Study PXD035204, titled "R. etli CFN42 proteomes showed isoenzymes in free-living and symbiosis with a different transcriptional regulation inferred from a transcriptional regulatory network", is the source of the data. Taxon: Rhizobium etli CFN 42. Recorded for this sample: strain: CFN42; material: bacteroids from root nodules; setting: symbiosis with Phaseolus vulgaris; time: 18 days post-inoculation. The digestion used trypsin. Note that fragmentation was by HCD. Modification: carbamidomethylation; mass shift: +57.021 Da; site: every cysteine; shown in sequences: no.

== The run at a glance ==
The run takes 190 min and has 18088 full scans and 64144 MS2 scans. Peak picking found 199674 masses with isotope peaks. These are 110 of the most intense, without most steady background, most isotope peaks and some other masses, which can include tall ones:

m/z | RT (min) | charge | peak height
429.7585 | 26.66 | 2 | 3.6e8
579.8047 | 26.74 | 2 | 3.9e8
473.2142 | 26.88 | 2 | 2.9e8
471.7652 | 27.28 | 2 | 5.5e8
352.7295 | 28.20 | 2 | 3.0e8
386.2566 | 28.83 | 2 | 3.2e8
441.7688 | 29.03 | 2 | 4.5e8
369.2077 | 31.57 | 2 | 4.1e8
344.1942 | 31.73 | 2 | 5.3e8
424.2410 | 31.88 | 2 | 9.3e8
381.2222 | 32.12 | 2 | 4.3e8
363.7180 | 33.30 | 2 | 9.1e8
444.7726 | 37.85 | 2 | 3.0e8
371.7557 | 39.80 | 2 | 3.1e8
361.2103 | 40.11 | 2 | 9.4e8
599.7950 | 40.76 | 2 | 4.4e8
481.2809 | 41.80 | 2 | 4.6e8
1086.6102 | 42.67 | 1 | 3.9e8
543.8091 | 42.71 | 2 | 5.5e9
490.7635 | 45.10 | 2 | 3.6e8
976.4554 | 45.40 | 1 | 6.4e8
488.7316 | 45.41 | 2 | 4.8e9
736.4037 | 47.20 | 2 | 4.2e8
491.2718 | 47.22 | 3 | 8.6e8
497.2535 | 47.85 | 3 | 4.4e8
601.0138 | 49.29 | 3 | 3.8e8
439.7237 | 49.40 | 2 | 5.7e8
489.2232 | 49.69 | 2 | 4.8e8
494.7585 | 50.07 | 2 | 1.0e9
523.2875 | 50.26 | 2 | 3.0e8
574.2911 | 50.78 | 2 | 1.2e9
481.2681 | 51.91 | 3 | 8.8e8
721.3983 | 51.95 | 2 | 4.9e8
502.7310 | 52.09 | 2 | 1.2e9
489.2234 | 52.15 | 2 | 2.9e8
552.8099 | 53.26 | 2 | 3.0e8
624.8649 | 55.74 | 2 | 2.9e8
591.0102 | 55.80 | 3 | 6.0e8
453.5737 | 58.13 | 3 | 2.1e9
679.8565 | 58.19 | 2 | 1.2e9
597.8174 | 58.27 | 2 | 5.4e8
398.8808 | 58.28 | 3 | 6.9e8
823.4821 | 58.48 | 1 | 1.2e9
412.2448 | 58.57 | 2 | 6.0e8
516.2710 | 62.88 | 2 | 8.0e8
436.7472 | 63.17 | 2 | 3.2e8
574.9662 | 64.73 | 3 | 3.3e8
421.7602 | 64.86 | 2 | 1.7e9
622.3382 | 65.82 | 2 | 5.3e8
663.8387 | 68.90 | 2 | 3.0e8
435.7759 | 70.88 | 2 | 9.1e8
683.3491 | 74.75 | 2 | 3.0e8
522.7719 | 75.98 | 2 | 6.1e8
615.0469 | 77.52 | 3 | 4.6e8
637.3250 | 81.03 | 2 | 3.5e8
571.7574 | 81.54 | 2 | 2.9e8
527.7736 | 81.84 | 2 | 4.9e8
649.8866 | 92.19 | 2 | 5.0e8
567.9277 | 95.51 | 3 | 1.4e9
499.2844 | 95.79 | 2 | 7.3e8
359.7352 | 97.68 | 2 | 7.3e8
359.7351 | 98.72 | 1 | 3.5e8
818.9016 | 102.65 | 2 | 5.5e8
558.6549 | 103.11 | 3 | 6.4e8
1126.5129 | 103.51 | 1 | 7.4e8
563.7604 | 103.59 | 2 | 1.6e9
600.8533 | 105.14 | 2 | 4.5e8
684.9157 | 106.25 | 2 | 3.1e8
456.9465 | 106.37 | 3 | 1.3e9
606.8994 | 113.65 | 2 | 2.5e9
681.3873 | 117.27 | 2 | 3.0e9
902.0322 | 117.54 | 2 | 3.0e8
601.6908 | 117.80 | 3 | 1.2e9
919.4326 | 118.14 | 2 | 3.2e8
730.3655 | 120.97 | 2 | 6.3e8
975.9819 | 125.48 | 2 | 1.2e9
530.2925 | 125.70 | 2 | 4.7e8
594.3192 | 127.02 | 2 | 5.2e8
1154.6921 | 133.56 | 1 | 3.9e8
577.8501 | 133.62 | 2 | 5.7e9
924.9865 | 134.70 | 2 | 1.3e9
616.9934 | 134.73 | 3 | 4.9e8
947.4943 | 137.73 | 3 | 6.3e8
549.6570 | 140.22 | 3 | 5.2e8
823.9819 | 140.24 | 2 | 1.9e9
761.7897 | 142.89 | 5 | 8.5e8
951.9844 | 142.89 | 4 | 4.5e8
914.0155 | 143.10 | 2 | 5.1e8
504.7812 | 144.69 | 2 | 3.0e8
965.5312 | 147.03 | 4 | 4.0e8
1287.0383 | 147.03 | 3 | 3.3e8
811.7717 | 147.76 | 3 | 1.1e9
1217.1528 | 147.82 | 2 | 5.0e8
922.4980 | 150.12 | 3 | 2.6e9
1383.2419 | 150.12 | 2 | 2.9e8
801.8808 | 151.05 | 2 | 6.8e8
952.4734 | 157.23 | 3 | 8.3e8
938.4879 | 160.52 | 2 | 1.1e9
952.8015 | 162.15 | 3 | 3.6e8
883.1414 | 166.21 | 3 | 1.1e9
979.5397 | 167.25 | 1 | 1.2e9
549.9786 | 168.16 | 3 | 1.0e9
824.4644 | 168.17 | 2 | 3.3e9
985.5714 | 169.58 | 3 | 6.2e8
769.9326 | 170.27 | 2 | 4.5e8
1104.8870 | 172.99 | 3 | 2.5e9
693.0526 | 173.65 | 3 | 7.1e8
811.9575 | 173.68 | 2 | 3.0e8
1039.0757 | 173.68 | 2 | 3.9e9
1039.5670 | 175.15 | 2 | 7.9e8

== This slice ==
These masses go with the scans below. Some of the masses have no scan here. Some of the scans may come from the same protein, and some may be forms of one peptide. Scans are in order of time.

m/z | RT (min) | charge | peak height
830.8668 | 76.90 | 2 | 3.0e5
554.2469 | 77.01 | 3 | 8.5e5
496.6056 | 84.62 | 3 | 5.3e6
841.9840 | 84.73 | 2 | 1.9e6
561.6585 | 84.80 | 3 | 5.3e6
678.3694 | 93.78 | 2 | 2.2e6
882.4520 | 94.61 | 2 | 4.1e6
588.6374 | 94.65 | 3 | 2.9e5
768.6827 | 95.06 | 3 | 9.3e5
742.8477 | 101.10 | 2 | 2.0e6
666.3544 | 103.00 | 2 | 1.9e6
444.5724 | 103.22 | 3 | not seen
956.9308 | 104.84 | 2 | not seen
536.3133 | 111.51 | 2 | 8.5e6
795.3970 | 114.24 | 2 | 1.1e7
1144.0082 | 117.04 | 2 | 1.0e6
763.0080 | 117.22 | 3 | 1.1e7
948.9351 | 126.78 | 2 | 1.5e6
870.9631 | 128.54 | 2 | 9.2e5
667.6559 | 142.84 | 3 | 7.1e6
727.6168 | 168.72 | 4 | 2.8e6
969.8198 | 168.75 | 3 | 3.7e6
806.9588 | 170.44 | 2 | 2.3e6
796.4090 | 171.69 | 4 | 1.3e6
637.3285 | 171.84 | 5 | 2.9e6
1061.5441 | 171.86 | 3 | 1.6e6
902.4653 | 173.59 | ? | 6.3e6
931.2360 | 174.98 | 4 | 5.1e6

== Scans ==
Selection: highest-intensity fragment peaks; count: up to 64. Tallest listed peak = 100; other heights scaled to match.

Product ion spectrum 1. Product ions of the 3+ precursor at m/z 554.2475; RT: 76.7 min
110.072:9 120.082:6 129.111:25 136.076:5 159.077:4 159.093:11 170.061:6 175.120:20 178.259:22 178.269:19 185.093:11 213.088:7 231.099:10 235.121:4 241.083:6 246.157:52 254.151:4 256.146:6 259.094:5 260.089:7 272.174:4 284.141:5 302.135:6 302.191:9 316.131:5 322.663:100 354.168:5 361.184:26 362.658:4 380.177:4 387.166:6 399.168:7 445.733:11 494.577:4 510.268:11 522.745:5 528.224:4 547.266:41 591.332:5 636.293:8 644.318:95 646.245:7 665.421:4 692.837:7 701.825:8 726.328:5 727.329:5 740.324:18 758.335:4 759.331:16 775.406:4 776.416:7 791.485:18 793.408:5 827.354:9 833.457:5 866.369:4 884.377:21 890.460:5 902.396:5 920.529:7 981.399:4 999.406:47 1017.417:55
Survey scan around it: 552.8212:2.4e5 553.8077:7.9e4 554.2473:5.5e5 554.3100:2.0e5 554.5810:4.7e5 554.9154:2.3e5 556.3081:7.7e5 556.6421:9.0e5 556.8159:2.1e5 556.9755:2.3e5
Assignments:
322.663 y5++
644.318 y5
1017.417 b9
246.157 y2
999.406 b9-H2O
547.266 y4
361.184 y3
884.377 b8-H2O
175.120 y1
740.324 b6-H2O
159.093 imm(W)
510.268 b4-H2O
185.093 DP-CO internal
231.099 a2
827.354 b7-H2O
701.825 y12++
399.168 DPW internal
213.088 DP internal
260.089 DSG internal
256.146 PW-CO internal
387.166 RDD internal
241.083 b2-H2O
902.396 b8
284.141 PW internal
354.168 b3-H2O
259.094 b2
758.335 b6
380.177 y6++
Assignment: EELRDDSGDPWDAR (0.99)

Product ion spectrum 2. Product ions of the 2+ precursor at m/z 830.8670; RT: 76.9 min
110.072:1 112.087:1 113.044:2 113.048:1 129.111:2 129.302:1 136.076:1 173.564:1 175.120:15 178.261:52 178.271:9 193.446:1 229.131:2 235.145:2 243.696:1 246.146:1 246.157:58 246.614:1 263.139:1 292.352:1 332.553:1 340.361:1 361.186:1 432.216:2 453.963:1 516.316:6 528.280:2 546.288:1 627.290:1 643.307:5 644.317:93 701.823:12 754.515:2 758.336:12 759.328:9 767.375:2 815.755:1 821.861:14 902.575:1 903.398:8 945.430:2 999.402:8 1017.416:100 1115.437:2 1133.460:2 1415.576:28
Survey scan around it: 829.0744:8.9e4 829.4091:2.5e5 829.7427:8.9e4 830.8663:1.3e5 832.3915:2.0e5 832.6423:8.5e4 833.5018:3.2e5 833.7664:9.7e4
The same neutral mass as scan 1, at another charge and at about the same time. The peaks in common include scan 1's b6, b9, y1, y2, y3, y5 and y12++.
Assignments:
1017.416 b9
644.317 y5
246.157 y2
1415.576 b12
175.120 y1
821.861 parent-H2O++
701.823 y12++
758.336 b6
999.402 b9-H2O
903.398 y8
643.307 b5
1133.460 y10
528.280 b4
1115.437 y10-H2O
229.131 y2-NH3
627.290 y5-NH3
361.186 y3
112.087 imm(R-NH3)
Assignment: EELRDDSGDPWDAR (0.99)

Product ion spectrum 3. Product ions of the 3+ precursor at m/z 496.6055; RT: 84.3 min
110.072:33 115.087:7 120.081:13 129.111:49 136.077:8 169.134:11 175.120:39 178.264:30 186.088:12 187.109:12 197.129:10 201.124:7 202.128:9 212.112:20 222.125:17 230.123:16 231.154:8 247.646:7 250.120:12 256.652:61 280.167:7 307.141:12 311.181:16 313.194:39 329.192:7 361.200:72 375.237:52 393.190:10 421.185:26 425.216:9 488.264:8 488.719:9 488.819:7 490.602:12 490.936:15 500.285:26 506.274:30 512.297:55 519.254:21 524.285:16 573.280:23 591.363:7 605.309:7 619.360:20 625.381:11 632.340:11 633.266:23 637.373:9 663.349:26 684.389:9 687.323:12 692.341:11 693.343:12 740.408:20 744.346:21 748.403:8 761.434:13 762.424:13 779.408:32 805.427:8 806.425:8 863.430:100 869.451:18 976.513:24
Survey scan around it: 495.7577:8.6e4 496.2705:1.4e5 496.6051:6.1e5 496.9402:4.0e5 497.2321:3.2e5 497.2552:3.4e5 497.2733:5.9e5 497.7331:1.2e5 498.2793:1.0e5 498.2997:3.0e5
Assignments:
863.430 b7
256.652 y4++
512.297 y4
375.237 y3
175.120 y1
313.194 y5++
110.072 imm(H)
506.274 b4
976.513 b8
740.408 y6
619.360 b5
869.451 y7
490.936 parent-H2O+++ M+1
120.081 imm(F)
490.602 parent-H2O+++
625.381 y5
748.403 b6
488.264 b4-H2O
591.363 a5
201.124 SI internal
247.646 y4-H2O++
Assignment: RTFTIEDIHSIR (0.99)

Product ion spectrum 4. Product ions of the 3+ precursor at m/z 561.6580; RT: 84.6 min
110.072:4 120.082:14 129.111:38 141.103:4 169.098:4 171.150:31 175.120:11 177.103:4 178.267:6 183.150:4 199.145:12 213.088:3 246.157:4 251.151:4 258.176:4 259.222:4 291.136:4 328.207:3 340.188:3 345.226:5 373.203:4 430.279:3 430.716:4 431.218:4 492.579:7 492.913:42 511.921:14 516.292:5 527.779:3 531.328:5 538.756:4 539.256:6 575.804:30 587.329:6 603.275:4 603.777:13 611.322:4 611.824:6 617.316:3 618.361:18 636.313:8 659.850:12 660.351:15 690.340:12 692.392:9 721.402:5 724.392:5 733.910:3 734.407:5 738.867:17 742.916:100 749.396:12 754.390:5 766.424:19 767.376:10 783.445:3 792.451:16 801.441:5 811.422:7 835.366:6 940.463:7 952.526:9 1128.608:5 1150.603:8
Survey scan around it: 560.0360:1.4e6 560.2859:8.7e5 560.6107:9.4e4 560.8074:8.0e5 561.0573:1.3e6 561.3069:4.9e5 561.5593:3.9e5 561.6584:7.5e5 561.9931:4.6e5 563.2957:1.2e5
Assignments:
742.916 y14++
171.150 a2
618.361 y6
792.451 y15++
199.145 b2
175.120 y1
952.526 b9
692.392 y13++
1128.608 y11
531.328 y5
734.407 y14-NH3++
246.157 y2
430.279 y4
733.910 y14-H2O++
783.445 y15-H2O++
Assignment: VVTVRPGENISTLAAR (0.99)

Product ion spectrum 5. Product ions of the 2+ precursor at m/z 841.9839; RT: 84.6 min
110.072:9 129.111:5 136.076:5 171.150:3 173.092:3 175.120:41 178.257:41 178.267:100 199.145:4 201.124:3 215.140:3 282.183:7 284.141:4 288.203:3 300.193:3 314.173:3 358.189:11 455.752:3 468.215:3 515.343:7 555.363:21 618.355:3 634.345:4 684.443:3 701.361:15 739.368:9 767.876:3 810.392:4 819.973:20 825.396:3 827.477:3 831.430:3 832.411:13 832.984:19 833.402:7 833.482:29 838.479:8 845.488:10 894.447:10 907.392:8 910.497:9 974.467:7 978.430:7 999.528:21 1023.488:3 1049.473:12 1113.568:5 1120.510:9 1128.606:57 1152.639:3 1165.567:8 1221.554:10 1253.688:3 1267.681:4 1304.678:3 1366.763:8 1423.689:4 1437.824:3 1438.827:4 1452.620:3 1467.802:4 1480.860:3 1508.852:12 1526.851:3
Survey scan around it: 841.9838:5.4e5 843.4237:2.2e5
The same neutral mass as scan 4, in a different charge state and at about the same time. Shared peaks include that scan's b2, y1, y6 and y11.
Assignments:
1128.606 y11
175.120 y1
833.482 parent-H2O++ M+1
555.363 b5
832.984 parent-H2O++
1508.852 b15
845.488 y8
838.479 b8
1366.763 b13
282.183 b3-H2O
199.145 b2
1267.681 y12-NH3
634.345 y12-NH3++
1438.827 b14 M+1
1467.802 y14-NH3
1480.860 a15
171.150 a2
300.193 b3
1152.639 b11
1253.688 b12
1437.824 b14
827.477 y8-H2O
618.355 y6
Assignment: VVTVRPGENISTLAAR (0.99)

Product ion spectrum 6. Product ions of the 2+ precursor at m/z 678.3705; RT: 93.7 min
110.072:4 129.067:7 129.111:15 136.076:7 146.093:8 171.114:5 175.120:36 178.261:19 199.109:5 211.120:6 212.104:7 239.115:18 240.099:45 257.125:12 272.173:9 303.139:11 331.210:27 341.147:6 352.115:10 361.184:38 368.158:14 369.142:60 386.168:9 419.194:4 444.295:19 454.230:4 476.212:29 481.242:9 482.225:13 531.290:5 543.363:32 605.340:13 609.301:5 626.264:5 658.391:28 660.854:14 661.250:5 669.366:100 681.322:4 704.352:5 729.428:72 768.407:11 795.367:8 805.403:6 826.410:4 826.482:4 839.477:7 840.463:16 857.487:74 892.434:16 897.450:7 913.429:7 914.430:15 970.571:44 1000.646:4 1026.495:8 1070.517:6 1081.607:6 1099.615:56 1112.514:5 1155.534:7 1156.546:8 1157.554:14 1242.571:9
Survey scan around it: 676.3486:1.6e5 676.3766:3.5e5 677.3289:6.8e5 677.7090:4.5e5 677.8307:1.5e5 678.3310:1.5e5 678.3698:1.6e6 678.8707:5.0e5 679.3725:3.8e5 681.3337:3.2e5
Assignments:
669.366 parent-H2O++
857.487 y8
729.428 y7
369.142 b3-NH3
1099.615 y10
240.099 b2-NH3
970.571 y9
175.120 y1
543.363 y5
658.391 y6
331.210 y3
444.295 y4
239.115 b2-H2O
840.463 y8-NH3
368.158 b3-H2O
605.340 y11-H2O++
482.225 b4-NH3
257.125 b2
481.242 b4-H2O
386.168 b3
795.367 b7-H2O
839.477 y8-H2O
1081.607 y10-H2O
171.114 IG internal
609.301 b5-H2O
681.322 b6-NH3
Assignment: QQELQADVIGVR (0.99)

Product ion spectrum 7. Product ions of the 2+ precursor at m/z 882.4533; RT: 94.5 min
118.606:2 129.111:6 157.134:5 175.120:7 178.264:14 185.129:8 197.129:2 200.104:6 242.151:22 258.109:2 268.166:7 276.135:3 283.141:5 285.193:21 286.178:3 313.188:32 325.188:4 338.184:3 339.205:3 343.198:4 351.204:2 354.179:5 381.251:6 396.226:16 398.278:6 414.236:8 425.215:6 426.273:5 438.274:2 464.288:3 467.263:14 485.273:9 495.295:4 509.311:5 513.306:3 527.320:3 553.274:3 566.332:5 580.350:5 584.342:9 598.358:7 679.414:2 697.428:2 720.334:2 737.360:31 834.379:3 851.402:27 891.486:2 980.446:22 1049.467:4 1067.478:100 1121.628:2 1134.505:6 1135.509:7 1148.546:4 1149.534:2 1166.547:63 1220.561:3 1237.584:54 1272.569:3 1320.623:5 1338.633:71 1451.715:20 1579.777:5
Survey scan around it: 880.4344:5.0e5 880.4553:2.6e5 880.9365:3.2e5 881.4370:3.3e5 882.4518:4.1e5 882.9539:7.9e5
Assignments:
1067.478 y9
1338.633 y12
1166.547 y10
1237.584 y11
313.188 b4
737.360 y6
851.402 y7
242.151 b3
980.446 y8
285.193 a4
1451.715 y13
185.129 b2
175.120 y1
268.166 ALT-H2O internal
598.358 b7
425.215 y3
398.278 a5
200.104 AGA internal
580.350 b7-H2O
426.273 b5
509.311 b6-H2O
1320.623 y12-H2O
1579.777 y15
157.134 a2
1049.467 y9-H2O
343.198 GALT internal
1148.546 y10-H2O
338.184 y2
527.320 b6
553.274 y4
286.178 ALT internal
1220.561 y11-NH3
834.379 y7-NH3
697.428 b8
720.334 y6-NH3
679.414 b8-H2O
Assignment: IAGALTAVSENPSQSYR (0.99)

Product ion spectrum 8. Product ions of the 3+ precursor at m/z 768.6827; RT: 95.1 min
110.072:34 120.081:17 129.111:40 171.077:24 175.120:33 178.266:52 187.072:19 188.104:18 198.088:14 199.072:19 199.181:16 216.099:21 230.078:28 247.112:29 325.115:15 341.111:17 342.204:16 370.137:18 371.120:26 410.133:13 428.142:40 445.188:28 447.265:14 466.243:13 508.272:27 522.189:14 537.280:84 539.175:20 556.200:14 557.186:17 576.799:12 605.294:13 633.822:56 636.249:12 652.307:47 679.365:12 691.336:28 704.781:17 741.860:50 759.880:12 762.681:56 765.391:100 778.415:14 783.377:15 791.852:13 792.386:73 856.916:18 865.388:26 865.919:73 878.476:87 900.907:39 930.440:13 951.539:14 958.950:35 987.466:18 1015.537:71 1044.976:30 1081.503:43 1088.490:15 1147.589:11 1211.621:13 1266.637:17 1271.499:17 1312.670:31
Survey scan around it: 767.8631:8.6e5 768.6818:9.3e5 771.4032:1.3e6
Assignments:
765.391 y7
878.476 y8
537.280 y5
792.386 y15++
865.919 y16++
1015.537 y9
633.822 y12++
762.681 parent-H2O+++
741.860 y14++
652.307 y6
428.142 b5-NH3
958.950 y18++
110.072 imm(H)
175.120 y1
1044.976 y20++
691.336 y13++
230.078 GDG internal
508.272 y9++
371.120 b4-NH3
216.099 b2
187.072 GE internal
199.072 b2-NH3
188.104 a2
370.137 b4-H2O
856.916 y16-H2O++
120.081 imm(F)
557.186 b6-NH3
704.781 b14-H2O++
1266.637 y12
1271.499 b13-H2O
342.204 IID internal
1088.490 y21++
783.377 y15-H2O++
198.088 b2-H2O
556.200 b6-H2O
466.243 y4
930.440 y17++
636.249 b13-H2O++
576.799 y10++
Assignment: QSGDGEFTTDGGHHIIDASFGR (0.99)

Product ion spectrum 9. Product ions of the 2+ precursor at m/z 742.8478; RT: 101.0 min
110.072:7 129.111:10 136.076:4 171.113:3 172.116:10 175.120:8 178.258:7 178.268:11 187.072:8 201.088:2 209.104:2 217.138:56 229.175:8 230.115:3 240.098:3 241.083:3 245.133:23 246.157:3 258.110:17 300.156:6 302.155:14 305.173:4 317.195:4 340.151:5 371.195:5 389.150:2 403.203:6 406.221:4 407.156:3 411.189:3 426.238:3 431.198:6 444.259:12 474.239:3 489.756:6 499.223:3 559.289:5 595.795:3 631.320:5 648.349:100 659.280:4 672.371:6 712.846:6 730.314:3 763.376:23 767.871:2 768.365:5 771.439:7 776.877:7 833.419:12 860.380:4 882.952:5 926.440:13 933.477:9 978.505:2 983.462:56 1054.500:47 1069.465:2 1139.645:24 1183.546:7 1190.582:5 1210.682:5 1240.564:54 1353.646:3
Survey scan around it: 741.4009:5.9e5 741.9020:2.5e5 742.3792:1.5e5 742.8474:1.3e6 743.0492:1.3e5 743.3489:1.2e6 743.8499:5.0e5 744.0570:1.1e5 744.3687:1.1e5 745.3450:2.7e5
Assignments:
648.349 y6
983.462 y9
217.138 a2
1240.564 y12
1054.500 y10
245.133 b2
763.376 y7
258.110 GEA internal
302.155 b3
926.440 y8
175.120 y1
187.072 GE internal
1183.546 y11
431.198 b4
300.156 LGE internal
403.203 a4
371.195 LGEA internal
631.320 y6-NH3
136.076 imm(Y)
317.195 y3
171.113 LG internal
407.156 AGYD internal
240.098 GEA-H2O internal
474.239 PYAAA internal
246.157 y2
1353.646 y13
201.088 EA internal
Assignment: MLGEAGYDPYAAAR (0.99)

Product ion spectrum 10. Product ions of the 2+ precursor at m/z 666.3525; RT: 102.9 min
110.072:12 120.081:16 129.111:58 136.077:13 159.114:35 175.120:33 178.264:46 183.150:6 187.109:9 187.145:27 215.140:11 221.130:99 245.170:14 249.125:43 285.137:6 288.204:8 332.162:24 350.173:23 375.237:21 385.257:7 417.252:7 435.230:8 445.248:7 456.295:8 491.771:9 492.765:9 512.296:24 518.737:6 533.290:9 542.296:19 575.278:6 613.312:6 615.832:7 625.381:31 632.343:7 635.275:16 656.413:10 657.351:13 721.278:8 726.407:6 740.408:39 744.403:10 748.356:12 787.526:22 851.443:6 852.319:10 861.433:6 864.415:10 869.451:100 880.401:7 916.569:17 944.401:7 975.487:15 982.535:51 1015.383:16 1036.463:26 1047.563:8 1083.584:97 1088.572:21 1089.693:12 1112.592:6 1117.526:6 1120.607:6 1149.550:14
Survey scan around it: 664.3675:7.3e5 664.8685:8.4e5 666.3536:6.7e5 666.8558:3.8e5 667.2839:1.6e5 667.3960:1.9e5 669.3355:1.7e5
Against scan 3, the neutral mass is about 156.10 Da lighter. The peaks in common include scan 3's y1, y3, y4, y5, y6 and y7. Shifted by that mass: scan 3's b4 to 350.173 (b3 here).
Assignments:
869.451 y7
221.130 a2
1083.584 y9
982.535 y8
249.125 b2
740.408 y6
175.120 y1
625.381 y5
187.145 TI-CO internal
332.162 b3-H2O
512.296 y4
350.173 b3
375.237 y3
542.296 y9++
120.081 imm(F)
657.351 parent-H2O++
110.072 imm(H)
215.140 TI internal
491.771 y8++
533.290 y9-H2O++
435.230 y7++
288.204 y2
445.248 b4-H2O
615.832 y10++
851.443 y7-H2O
Assignment: TFTIEDIHSIR (0.99)

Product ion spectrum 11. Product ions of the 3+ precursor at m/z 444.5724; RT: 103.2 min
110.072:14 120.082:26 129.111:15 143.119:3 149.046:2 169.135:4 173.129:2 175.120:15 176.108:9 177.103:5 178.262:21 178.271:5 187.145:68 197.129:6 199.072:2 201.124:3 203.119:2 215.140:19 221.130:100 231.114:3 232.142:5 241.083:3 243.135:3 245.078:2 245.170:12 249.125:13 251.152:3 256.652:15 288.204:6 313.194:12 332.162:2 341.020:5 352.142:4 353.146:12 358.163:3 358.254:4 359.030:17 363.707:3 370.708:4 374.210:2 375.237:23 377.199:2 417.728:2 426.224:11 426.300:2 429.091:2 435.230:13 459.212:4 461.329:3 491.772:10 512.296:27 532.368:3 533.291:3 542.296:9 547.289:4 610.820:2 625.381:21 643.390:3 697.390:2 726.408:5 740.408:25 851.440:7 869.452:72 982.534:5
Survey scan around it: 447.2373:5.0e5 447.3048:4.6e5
The same neutral mass as scan 10, at another charge and at about the same time. The peaks in common include that scan's y4, y5, y6, y7, y7++, y8, y8++ and y9++.
Assignments:
221.130 a2
869.452 y7
187.145 TI-CO internal
512.296 y4
120.082 imm(F)
740.408 y6
375.237 y3
625.381 y5
215.140 TI internal
175.120 y1
256.652 y4++
110.072 imm(H)
435.230 y7++
249.125 b2
313.194 y5++
426.224 y7-H2O++
491.772 y8++
542.296 y9++
851.440 y7-H2O
197.129 TI-H2O internal
288.204 y2
982.534 y8
370.708 y6++
459.212 TIED internal
243.135 IE internal
358.163 IED internal
201.124 SI internal
251.152 IH internal
533.291 y9-H2O++
231.114 b2-H2O
332.162 b3-H2O
245.078 ED internal
173.129 SI-CO internal
Assignment: TFTIEDIHSIR (0.99)

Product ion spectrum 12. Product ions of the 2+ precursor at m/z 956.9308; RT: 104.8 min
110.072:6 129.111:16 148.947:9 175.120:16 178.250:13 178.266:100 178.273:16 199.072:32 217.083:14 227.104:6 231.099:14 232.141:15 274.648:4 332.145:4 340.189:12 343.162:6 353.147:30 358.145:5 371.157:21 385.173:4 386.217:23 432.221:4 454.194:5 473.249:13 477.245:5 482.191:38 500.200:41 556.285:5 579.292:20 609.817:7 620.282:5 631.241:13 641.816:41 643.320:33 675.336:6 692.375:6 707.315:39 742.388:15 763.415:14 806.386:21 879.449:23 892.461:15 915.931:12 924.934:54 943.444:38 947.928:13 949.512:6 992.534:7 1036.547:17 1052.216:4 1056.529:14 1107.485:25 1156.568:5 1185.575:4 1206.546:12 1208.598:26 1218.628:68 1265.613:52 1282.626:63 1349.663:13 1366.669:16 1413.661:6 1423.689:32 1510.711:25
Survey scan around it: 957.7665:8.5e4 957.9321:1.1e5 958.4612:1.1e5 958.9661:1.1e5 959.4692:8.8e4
Assignments:
1218.628 y12-CH4SO
1282.626 y12
924.934 parent-CH4SO++
500.200 b5
641.816 y12++
707.315 y7
943.444 y9
482.191 b5-H2O
643.320 y7-CH4SO
199.072 SE-H2O internal
353.147 b4-H2O
1107.485 b10
386.217 y4
879.449 y9-CH4SO
371.157 b4
806.386 y8
175.120 y1
232.141 y2
742.388 y8-CH4SO
1056.529 y10
217.083 SE internal
947.928 parent-H2O++
631.241 b6
473.249 y5
1349.663 y13-CH4SO
1206.546 b11
340.189 PEL internal
609.817 y12-CH4SO++
992.534 y10-CH4SO
343.162 a4
227.104 PE internal
110.072 imm(H)
1413.661 y13
358.145 EMP internal
556.285 y6-CH4SO
477.245 PELH internal
620.282 y6
1185.575 y11
Assignment: (-17.03)-QTASEMPELHVSM(+15.99)SPGGR (0.99)
Another precursor seems to contribute: TETASGTGGDSSVALFAEGR, charge 2, m/z 956.95; its peaks: b2 231.099, b3 332.145, y4 432.221, y5 579.292, y6 692.375, y7 763.415, y9 949.512, y10 1036.547, y12 1208.598, y13 1265.613, y14 1366.669, y15 1423.689, y16 1510.711

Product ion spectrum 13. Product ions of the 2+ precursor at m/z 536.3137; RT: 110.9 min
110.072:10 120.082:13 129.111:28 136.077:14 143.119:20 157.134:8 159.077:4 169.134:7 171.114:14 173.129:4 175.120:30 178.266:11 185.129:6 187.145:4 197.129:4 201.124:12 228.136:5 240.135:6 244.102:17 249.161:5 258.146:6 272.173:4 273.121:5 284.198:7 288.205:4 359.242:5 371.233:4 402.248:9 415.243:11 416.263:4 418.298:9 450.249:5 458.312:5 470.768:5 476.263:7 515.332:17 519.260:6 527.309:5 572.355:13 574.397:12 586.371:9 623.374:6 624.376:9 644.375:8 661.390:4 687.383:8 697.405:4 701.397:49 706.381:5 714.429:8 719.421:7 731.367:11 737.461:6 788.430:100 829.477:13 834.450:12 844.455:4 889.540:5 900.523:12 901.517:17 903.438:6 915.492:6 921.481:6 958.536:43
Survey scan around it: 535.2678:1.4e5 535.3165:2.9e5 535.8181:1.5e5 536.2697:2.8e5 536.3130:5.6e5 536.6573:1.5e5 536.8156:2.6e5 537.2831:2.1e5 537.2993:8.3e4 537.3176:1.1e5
Assignments:
788.430 y7
701.397 y6
958.536 y9
175.120 y1
143.119 a2
901.517 y8
515.332 y4
171.114 b2
201.124 LS internal
402.248 y3
644.375 y5
284.198 b3
258.146 GLS internal
240.135 GLS-H2O internal
470.768 y9-H2O++
228.136 LN internal
527.309 parent-H2O++
288.205 y2
173.129 LS-CO internal
371.233 b4
Assignment: LGLSGELNLR (0.99)

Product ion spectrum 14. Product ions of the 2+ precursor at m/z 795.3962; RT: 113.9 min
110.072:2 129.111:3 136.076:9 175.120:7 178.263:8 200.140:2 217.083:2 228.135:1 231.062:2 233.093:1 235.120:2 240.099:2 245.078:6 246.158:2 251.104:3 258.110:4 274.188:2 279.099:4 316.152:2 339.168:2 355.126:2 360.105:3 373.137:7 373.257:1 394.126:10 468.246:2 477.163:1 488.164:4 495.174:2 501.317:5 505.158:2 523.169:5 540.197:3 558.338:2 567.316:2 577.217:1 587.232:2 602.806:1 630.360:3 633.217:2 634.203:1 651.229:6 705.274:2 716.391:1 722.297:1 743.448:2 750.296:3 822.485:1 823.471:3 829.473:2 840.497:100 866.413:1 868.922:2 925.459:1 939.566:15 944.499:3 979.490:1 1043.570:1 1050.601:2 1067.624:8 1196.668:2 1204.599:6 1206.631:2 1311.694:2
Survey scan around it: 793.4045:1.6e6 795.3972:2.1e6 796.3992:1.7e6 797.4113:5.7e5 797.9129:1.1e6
Assignments:
840.497 y7
939.566 y8
394.126 b3
136.076 imm(Y)
1067.624 y9
175.120 y1
373.137 DEQ internal
651.229 b5
245.078 DE internal
523.169 b4
501.317 y4
488.164 DDEQ internal
258.110 EQ internal
279.099 b2
630.360 y5
360.105 DDE internal
823.471 y7-NH3
750.296 b6
251.104 a2
1311.694 y11
633.217 b5-H2O
468.246 PIEQ internal
567.316 PIEQV internal
495.174 a4
505.158 b4-H2O
240.099 EQ-H2O internal
355.126 DEQ-H2O internal
1196.668 y10
274.188 y2
743.448 y6
217.083 DE-CO internal
200.140 QV-CO internal
231.062 DD internal
1050.601 y9-NH3
634.203 b5-NH3
373.257 y3
822.485 y7-H2O
228.135 QV internal
722.297 a6
Assignment: YDDEQVPIEQVVR (0.99)

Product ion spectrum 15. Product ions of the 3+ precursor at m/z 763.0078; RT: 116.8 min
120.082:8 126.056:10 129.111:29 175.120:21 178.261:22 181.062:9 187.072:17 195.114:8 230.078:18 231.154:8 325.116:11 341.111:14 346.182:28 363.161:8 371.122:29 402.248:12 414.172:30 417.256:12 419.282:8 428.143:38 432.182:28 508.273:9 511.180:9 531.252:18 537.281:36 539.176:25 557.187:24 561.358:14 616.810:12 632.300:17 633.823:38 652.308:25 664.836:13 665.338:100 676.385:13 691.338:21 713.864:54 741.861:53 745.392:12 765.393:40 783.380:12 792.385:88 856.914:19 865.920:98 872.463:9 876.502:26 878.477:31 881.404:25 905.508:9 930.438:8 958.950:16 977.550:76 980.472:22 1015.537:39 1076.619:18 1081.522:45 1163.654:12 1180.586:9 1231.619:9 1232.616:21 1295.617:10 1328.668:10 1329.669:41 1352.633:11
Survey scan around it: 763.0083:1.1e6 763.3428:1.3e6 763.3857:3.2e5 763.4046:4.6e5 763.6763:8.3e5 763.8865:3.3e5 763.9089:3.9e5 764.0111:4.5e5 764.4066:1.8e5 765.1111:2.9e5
Compared with scan 8, the neutral mass is about 17.02 Da lighter. Recurring here: scan 8's y9++, y12++, y13++, y14++, y15++, y16++, y17++ and y18++.
Assignments:
865.920 y16++
792.385 y15++
741.861 y14++
765.393 y7
1015.537 y9
633.823 y12++
428.143 b5
537.281 y5
878.477 y8
371.122 b4
539.176 b6-H2O
652.308 y6
557.187 b6
175.120 y1
691.338 y13++
856.914 y16-H2O++
230.078 GDG internal
187.072 GE internal
958.950 y18++
783.380 y15-H2O++
508.273 y9++
181.062 b2-H2O
930.438 y17++
120.082 imm(F)
Assignment: (-17.03)-QSGDGEFTTDGGHHIIDASFGR (0.99)

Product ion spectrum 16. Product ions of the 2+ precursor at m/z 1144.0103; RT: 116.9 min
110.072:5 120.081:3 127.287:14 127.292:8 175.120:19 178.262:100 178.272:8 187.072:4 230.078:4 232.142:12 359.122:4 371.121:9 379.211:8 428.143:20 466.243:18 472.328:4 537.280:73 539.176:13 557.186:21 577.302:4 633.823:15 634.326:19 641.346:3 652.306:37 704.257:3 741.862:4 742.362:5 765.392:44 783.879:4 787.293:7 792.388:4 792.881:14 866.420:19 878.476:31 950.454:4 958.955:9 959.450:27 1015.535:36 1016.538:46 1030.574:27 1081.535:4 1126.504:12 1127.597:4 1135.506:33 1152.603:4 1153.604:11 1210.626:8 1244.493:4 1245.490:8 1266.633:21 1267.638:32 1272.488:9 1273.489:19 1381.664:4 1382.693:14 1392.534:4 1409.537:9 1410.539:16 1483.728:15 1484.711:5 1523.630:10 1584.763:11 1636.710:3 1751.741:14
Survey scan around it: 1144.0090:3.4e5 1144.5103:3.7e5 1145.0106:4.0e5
The same neutral mass as scan 15, in a different charge state and at about the same time. The peaks in common include scan 15's y6, y7, y8, y9, y12++, y14++, y15++ and y18++.
Assignments:
537.280 y5
765.392 y7
652.306 y6
1015.535 y9
1135.506 parent-NH3++
1267.638 y12 M+1
878.476 y8
1266.633 y12
557.186 b6
428.143 b5
175.120 y1
634.326 y12++ M+1
466.243 y4
633.823 y12++
539.176 b6-H2O
232.142 y2
1409.537 b14
1272.488 b13
958.955 y18++
371.121 b4
379.211 y3
787.293 b8-H2O
110.072 imm(H)
742.362 y14++ M+1
187.072 GE internal
1381.664 y13
741.862 y14++
230.078 GDG internal
1244.493 a13
1152.603 y10
783.879 y15-NH3++
792.388 y15++
359.122 GDGE internal
120.081 imm(F)
704.257 b7
Assignment: (-17.03)-QSGDGEFTTDGGHHIIDASFGR (0.99)

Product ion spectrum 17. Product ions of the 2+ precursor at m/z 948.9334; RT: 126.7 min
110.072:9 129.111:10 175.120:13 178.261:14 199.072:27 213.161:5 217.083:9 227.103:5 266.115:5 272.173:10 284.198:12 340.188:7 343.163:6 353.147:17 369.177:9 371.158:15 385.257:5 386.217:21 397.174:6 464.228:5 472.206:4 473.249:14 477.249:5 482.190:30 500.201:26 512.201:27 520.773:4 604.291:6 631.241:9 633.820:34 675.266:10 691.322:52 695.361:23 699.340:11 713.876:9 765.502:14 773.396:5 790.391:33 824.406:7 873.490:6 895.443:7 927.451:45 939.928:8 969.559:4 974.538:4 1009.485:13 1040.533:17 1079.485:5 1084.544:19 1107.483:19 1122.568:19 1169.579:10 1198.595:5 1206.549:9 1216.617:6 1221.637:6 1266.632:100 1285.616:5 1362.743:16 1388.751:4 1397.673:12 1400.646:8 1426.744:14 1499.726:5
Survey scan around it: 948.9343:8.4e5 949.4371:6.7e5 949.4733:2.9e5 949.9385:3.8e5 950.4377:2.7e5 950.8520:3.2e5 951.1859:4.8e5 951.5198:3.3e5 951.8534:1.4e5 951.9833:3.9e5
Against scan 12, the neutral mass is about 15.99 Da lighter. Recurring here: scan 12's b4, b5, b6, b10, b11, y1, y4 and y5. Moved by the same mass: that scan's y6 to 604.291, y7 to 691.322, y8 to 790.391, y9 to 927.451, y10 to 1040.533.
Assignments:
1266.632 y12
691.322 y7
927.451 y9
633.820 y12++
790.391 y8
482.190 b5-H2O
199.072 SE-H2O internal
500.201 b5
386.217 y4
1107.483 b10
1040.533 y10
353.147 b4-H2O
371.158 b4
473.249 y5
175.120 y1
1397.673 y13
699.340 y13++
1169.579 y11
217.083 SE internal
631.241 b6
1206.549 b11
110.072 imm(H)
939.928 parent-H2O++
340.188 PEL internal
604.291 y6
343.163 a4
477.249 PELH internal
266.115 b3-H2O
464.228 y9++
227.103 PE internal
1079.485 a10
520.773 y10++
472.206 a5
Assignment: (-17.03)-QTASEMPELHVSMSPGGR (0.99)
Another precursor seems to contribute: IVALVDSNPDVAQDIGNR, charge 2, m/z 948.50; its peaks: b2 213.161, b3 284.198, y7 773.396, y10 1084.544, y12 1285.616, y13 1400.646

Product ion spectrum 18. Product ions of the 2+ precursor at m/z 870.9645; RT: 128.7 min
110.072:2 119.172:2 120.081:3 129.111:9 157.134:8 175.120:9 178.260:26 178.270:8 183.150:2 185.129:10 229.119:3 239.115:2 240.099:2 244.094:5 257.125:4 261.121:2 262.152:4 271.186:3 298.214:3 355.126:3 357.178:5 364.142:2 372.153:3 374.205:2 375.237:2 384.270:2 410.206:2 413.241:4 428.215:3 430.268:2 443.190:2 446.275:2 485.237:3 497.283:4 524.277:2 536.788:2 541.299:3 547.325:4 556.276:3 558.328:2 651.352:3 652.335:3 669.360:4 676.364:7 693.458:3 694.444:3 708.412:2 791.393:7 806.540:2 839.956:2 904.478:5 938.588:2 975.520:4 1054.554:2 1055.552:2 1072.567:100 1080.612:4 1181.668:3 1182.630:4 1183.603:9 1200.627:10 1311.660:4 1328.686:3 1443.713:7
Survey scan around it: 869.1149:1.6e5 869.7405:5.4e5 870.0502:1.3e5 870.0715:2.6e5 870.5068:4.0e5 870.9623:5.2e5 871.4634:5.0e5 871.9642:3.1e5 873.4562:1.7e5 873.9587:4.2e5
Assignments:
1072.567 y10
1200.627 y11
185.129 b2
175.120 y1
1183.603 y11-NH3
157.134 a2
1443.713 y13
676.364 y6
791.393 y7
244.094 DQ internal
904.478 y8
357.178 LDQ internal
413.241 b4
975.520 y9
669.360 b6
547.325 y5
257.125 QQ internal
1311.660 y12-NH3
262.152 y2
298.214 b3
541.299 b5
229.119 LD internal
372.153 DQQ internal
1328.686 y12
485.237 LDQQ internal
652.335 b6-NH3
651.352 b6-H2O
446.275 y4
536.788 y10++
1055.552 y10-NH3
375.237 y3
1054.554 y10-H2O
524.277 b5-NH3
Assignment: ALLDQQPALDETALSR (0.99)

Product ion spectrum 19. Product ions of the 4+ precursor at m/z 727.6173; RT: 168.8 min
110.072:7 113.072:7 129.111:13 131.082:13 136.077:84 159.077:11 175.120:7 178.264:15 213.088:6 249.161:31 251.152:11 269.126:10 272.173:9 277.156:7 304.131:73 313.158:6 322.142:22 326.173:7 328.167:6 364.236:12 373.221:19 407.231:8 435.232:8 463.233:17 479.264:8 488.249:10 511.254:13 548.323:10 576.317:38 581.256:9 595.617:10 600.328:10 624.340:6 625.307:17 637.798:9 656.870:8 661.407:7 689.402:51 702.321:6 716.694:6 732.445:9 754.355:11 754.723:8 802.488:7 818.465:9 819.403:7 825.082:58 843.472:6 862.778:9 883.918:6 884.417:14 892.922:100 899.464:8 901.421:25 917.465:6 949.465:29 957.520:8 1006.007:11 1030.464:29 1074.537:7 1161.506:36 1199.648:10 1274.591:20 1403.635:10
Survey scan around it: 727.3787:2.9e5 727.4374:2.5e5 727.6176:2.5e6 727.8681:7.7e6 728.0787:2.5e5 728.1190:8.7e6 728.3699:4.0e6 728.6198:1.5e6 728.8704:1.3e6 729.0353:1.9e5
Assignments:
892.922 y15++
136.077 imm(Y)
304.131 b3-H2O
825.082 y21+++
689.402 PDLHLI internal
576.317 PDLHL internal
1161.506 y9
249.161 YI-CO internal
949.465 y16++
1030.464 y8
901.421 y7
322.142 b3
1274.591 y10
373.221 y3
625.307 y5
463.233 PDLH internal
884.417 y15-NH3++
131.082 a2
511.254 PGNLE internal
364.236 LHL internal
159.077 b2
1006.007 y17++
754.355 y6
251.152 LH internal
1403.635 y11
269.126 PGN internal
488.249 y4
595.617 y15+++
862.778 y22+++
272.173 y2
581.256 y9++
637.798 y10++
479.264 DLHL internal
326.173 IPD internal
110.072 imm(H)
175.120 y1
277.156 YI internal
1074.537 y18++
624.340 PGNLEL internal
883.918 y15-H2O++
702.321 y11++
716.694 y18+++
213.088 PD internal
313.158 y5++
Assignment: GTYIPDLHLIPGNLELMEFEHDTPR (0.99)

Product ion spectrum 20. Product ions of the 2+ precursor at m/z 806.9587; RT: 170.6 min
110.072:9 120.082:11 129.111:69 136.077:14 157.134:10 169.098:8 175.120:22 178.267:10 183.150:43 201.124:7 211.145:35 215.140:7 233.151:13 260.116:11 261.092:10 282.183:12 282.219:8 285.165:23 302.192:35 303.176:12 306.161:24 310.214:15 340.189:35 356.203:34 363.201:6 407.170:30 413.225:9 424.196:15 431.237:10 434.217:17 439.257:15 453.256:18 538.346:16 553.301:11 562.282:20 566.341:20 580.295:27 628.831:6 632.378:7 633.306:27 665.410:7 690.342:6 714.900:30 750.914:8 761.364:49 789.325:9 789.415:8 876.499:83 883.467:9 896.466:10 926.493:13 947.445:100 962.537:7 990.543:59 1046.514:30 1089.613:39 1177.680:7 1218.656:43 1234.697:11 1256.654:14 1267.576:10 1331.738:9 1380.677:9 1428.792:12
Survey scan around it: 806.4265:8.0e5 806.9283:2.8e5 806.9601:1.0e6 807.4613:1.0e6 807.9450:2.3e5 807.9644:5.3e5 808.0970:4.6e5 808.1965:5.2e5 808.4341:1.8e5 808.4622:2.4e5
Assignments:
876.499 y8
990.543 y9
1218.656 y11
1089.613 y10
340.189 PIE internal
714.900 y13++
175.120 y1
439.257 PIEV internal
282.183 b3
1428.792 y13
120.082 imm(F)
553.301 PIEVN internal
157.134 a2
1331.738 y12
632.378 y6
363.201 y3
Assignment: ALPIEVNPFGLVSTR (0.99)

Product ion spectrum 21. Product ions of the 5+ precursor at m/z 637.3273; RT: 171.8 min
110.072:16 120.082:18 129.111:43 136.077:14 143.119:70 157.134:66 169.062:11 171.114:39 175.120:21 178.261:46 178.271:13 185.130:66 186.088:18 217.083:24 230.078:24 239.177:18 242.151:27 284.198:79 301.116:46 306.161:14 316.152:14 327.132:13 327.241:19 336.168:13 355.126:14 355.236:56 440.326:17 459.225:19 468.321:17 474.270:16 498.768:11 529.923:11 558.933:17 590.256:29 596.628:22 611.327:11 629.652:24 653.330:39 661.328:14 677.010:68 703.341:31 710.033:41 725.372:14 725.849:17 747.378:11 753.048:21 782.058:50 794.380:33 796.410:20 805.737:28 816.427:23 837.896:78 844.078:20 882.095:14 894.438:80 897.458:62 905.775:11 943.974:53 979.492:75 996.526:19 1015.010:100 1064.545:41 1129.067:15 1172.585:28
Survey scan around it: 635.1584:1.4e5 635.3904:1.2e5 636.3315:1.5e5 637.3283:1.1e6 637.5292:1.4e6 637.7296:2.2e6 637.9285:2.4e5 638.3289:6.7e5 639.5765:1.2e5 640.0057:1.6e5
Assignments:
1015.010 y19++
894.438 y16++
284.198 b3
837.896 y15++
979.492 y18++
143.119 a2
677.010 y19+++
185.130 LA internal
157.134 LA-CO internal
897.458 y8
355.236 b4
943.974 y17++
782.058 y22+++
301.116 AND internal
1064.545 y20++
710.033 y20+++
171.114 b2
653.330 y18+++
794.380 y14++
1172.585 y22++
805.737 y23+++
242.151 VAA internal
629.652 y17+++
230.078 ND internal
217.083 SE internal
596.628 y16+++
753.048 y21+++
175.120 y1
796.410 y7
844.078 y24+++
327.241 a4
996.526 y9
186.088 AN internal
468.321 b5
725.849 y13++
440.326 a5
558.933 y15+++
474.270 y4
110.072 imm(H)
1129.067 y21++
725.372 y6
661.328 y12++
316.152 SEV internal
882.095 y25+++
498.768 y9++
611.327 y5
905.775 y26+++
529.923 y14+++
Assignment: GLLALANDASEVAAVLSHEMGHVTANHGIER (0.99)

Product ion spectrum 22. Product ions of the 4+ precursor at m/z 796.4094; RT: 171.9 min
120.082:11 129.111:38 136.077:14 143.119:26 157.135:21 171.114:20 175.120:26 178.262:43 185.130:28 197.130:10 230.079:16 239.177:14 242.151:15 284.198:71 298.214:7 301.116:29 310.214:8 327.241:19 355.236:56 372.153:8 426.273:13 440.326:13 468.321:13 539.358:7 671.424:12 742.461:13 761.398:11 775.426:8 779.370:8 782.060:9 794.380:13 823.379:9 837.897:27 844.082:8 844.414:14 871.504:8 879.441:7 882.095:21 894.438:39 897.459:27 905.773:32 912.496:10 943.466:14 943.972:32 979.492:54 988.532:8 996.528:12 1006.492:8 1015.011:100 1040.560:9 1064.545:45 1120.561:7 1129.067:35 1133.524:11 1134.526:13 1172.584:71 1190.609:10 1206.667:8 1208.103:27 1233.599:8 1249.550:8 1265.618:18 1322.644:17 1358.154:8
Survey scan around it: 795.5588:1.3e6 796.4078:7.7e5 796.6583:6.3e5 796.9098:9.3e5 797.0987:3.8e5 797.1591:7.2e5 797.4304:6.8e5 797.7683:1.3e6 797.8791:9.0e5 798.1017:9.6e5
Same neutral mass as scan 21, at another charge and at about the same time. Shared peaks include scan 21's y19++, y20++, y21++, y22++, y22+++, y24+++, y25+++ and y26+++.
Assignments:
1015.011 y19++
1172.584 y22++
284.198 b3
355.236 b4
979.492 y18++
1064.545 y20++
894.438 y16++
1129.067 y21++
943.972 y17++
905.773 y26+++
301.116 AND internal
185.130 LA internal
837.897 y15++
1208.103 y23++
897.459 y8
175.120 y1
143.119 a2
157.135 LA-CO internal
882.095 y25+++
171.114 b2
327.241 a4
1265.618 y24++
1322.644 y25++
230.079 ND internal
242.151 VAA internal
943.466 y27+++
844.414 y24+++ M+1
440.326 a5
794.380 y14++
468.321 b5
996.528 y9
1190.609 y11
782.060 y22+++
844.082 y24+++
372.153 ANDA internal
1006.492 y19-NH3++
1358.154 y26++
298.214 LLA internal
539.358 b6
1120.561 y21-NH3++
879.441 y8-H2O
Assignment: GLLALANDASEVAAVLSHEMGHVTANHGIER (0.99)

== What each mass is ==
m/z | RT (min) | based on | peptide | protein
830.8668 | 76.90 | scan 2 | EELRDDSGDPWDAR | cyoB
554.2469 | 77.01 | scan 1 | EELRDDSGDPWDAR | cyoB
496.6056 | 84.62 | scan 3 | RTFTIEDIHSIR | Plasmid partitioning protein RepAd (O33977)
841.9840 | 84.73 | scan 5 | VVTVRPGENISTLAAR | Metalloprotease protein (Q2K315)
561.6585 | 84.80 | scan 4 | VVTVRPGENISTLAAR | Metalloprotease protein (Q2K315)
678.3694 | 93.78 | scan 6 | QQELQADVIGVR | Metalloprotease protein (Q2K315)
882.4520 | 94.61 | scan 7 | IAGALTAVSENPSQSYR | Metalloprotease protein (Q2K315)
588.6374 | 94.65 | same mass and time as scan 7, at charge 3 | IAGALTAVSENPSQSYR | Metalloprotease protein (Q2K315)
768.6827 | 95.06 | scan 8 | QSGDGEFTTDGGHHIIDASFGR | rpiA
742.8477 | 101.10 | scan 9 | MLGEAGYDPYAAAR | Metalloprotease protein (Q2K315)
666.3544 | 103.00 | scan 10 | TFTIEDIHSIR | Plasmid partitioning protein RepAd (O33977)
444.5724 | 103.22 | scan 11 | TFTIEDIHSIR | Plasmid partitioning protein RepAd (O33977)
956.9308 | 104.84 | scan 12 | (-17.03)-QTASEMPELHVSM(+15.99)SPGGR | Plasmid partitioning protein RepAd (O33977)
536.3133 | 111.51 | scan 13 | LGLSGELNLR | rpiA
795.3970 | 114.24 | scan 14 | YDDEQVPIEQVVR | Plasmid partitioning protein RepAd (O33977)
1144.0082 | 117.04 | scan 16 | (-17.03)-QSGDGEFTTDGGHHIIDASFGR | rpiA
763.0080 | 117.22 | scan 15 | (-17.03)-QSGDGEFTTDGGHHIIDASFGR | rpiA
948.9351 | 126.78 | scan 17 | (-17.03)-QTASEMPELHVSMSPGGR | Plasmid partitioning protein RepAd (O33977)
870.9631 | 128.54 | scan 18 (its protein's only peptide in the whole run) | ALLDQQPALDETALSR | Hypothetical conserved protein (Q2JZU7) (rests on one peptide)
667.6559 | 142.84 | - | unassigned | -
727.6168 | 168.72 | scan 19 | GTYIPDLHLIPGNLELMEFEHDTPR | Plasmid partitioning protein RepAd (O33977)
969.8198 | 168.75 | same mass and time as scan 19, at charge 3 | GTYIPDLHLIPGNLELMEFEHDTPR | Plasmid partitioning protein RepAd (O33977)
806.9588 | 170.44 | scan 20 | ALPIEVNPFGLVSTR | rpiA
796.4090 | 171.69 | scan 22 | GLLALANDASEVAAVLSHEMGHVTANHGIER | Metalloprotease protein (Q2K315)
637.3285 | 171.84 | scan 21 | GLLALANDASEVAAVLSHEMGHVTANHGIER | Metalloprotease protein (Q2K315)
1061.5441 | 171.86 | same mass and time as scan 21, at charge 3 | GLLALANDASEVAAVLSHEMGHVTANHGIER | Metalloprotease protein (Q2K315)
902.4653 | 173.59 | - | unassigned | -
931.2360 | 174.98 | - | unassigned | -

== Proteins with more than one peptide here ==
- Scans 3, 10, 11, 12, 14, 17 and 19: 5 peptides of Plasmid partitioning protein RepAd (RHE_PD00352, O33977). These scans cover residues 67-96 and 186-223 of its 404 residues.
- Scans 4, 5, 6, 7, 9, 21 and 22: 5 peptides of Metalloprotease protein (RHE_CH04027, Q2K315). These scans cover residues 106-122, 146-176, 217-242 and 464-479 of its 513 residues.
- Scans 8, 13, 15, 16 and 20: 3 peptides of Ribose-5-phosphate isomerase A (rpiA, Q2K7M6). These scans cover residues 132-146 and 156-187 of its 232 residues.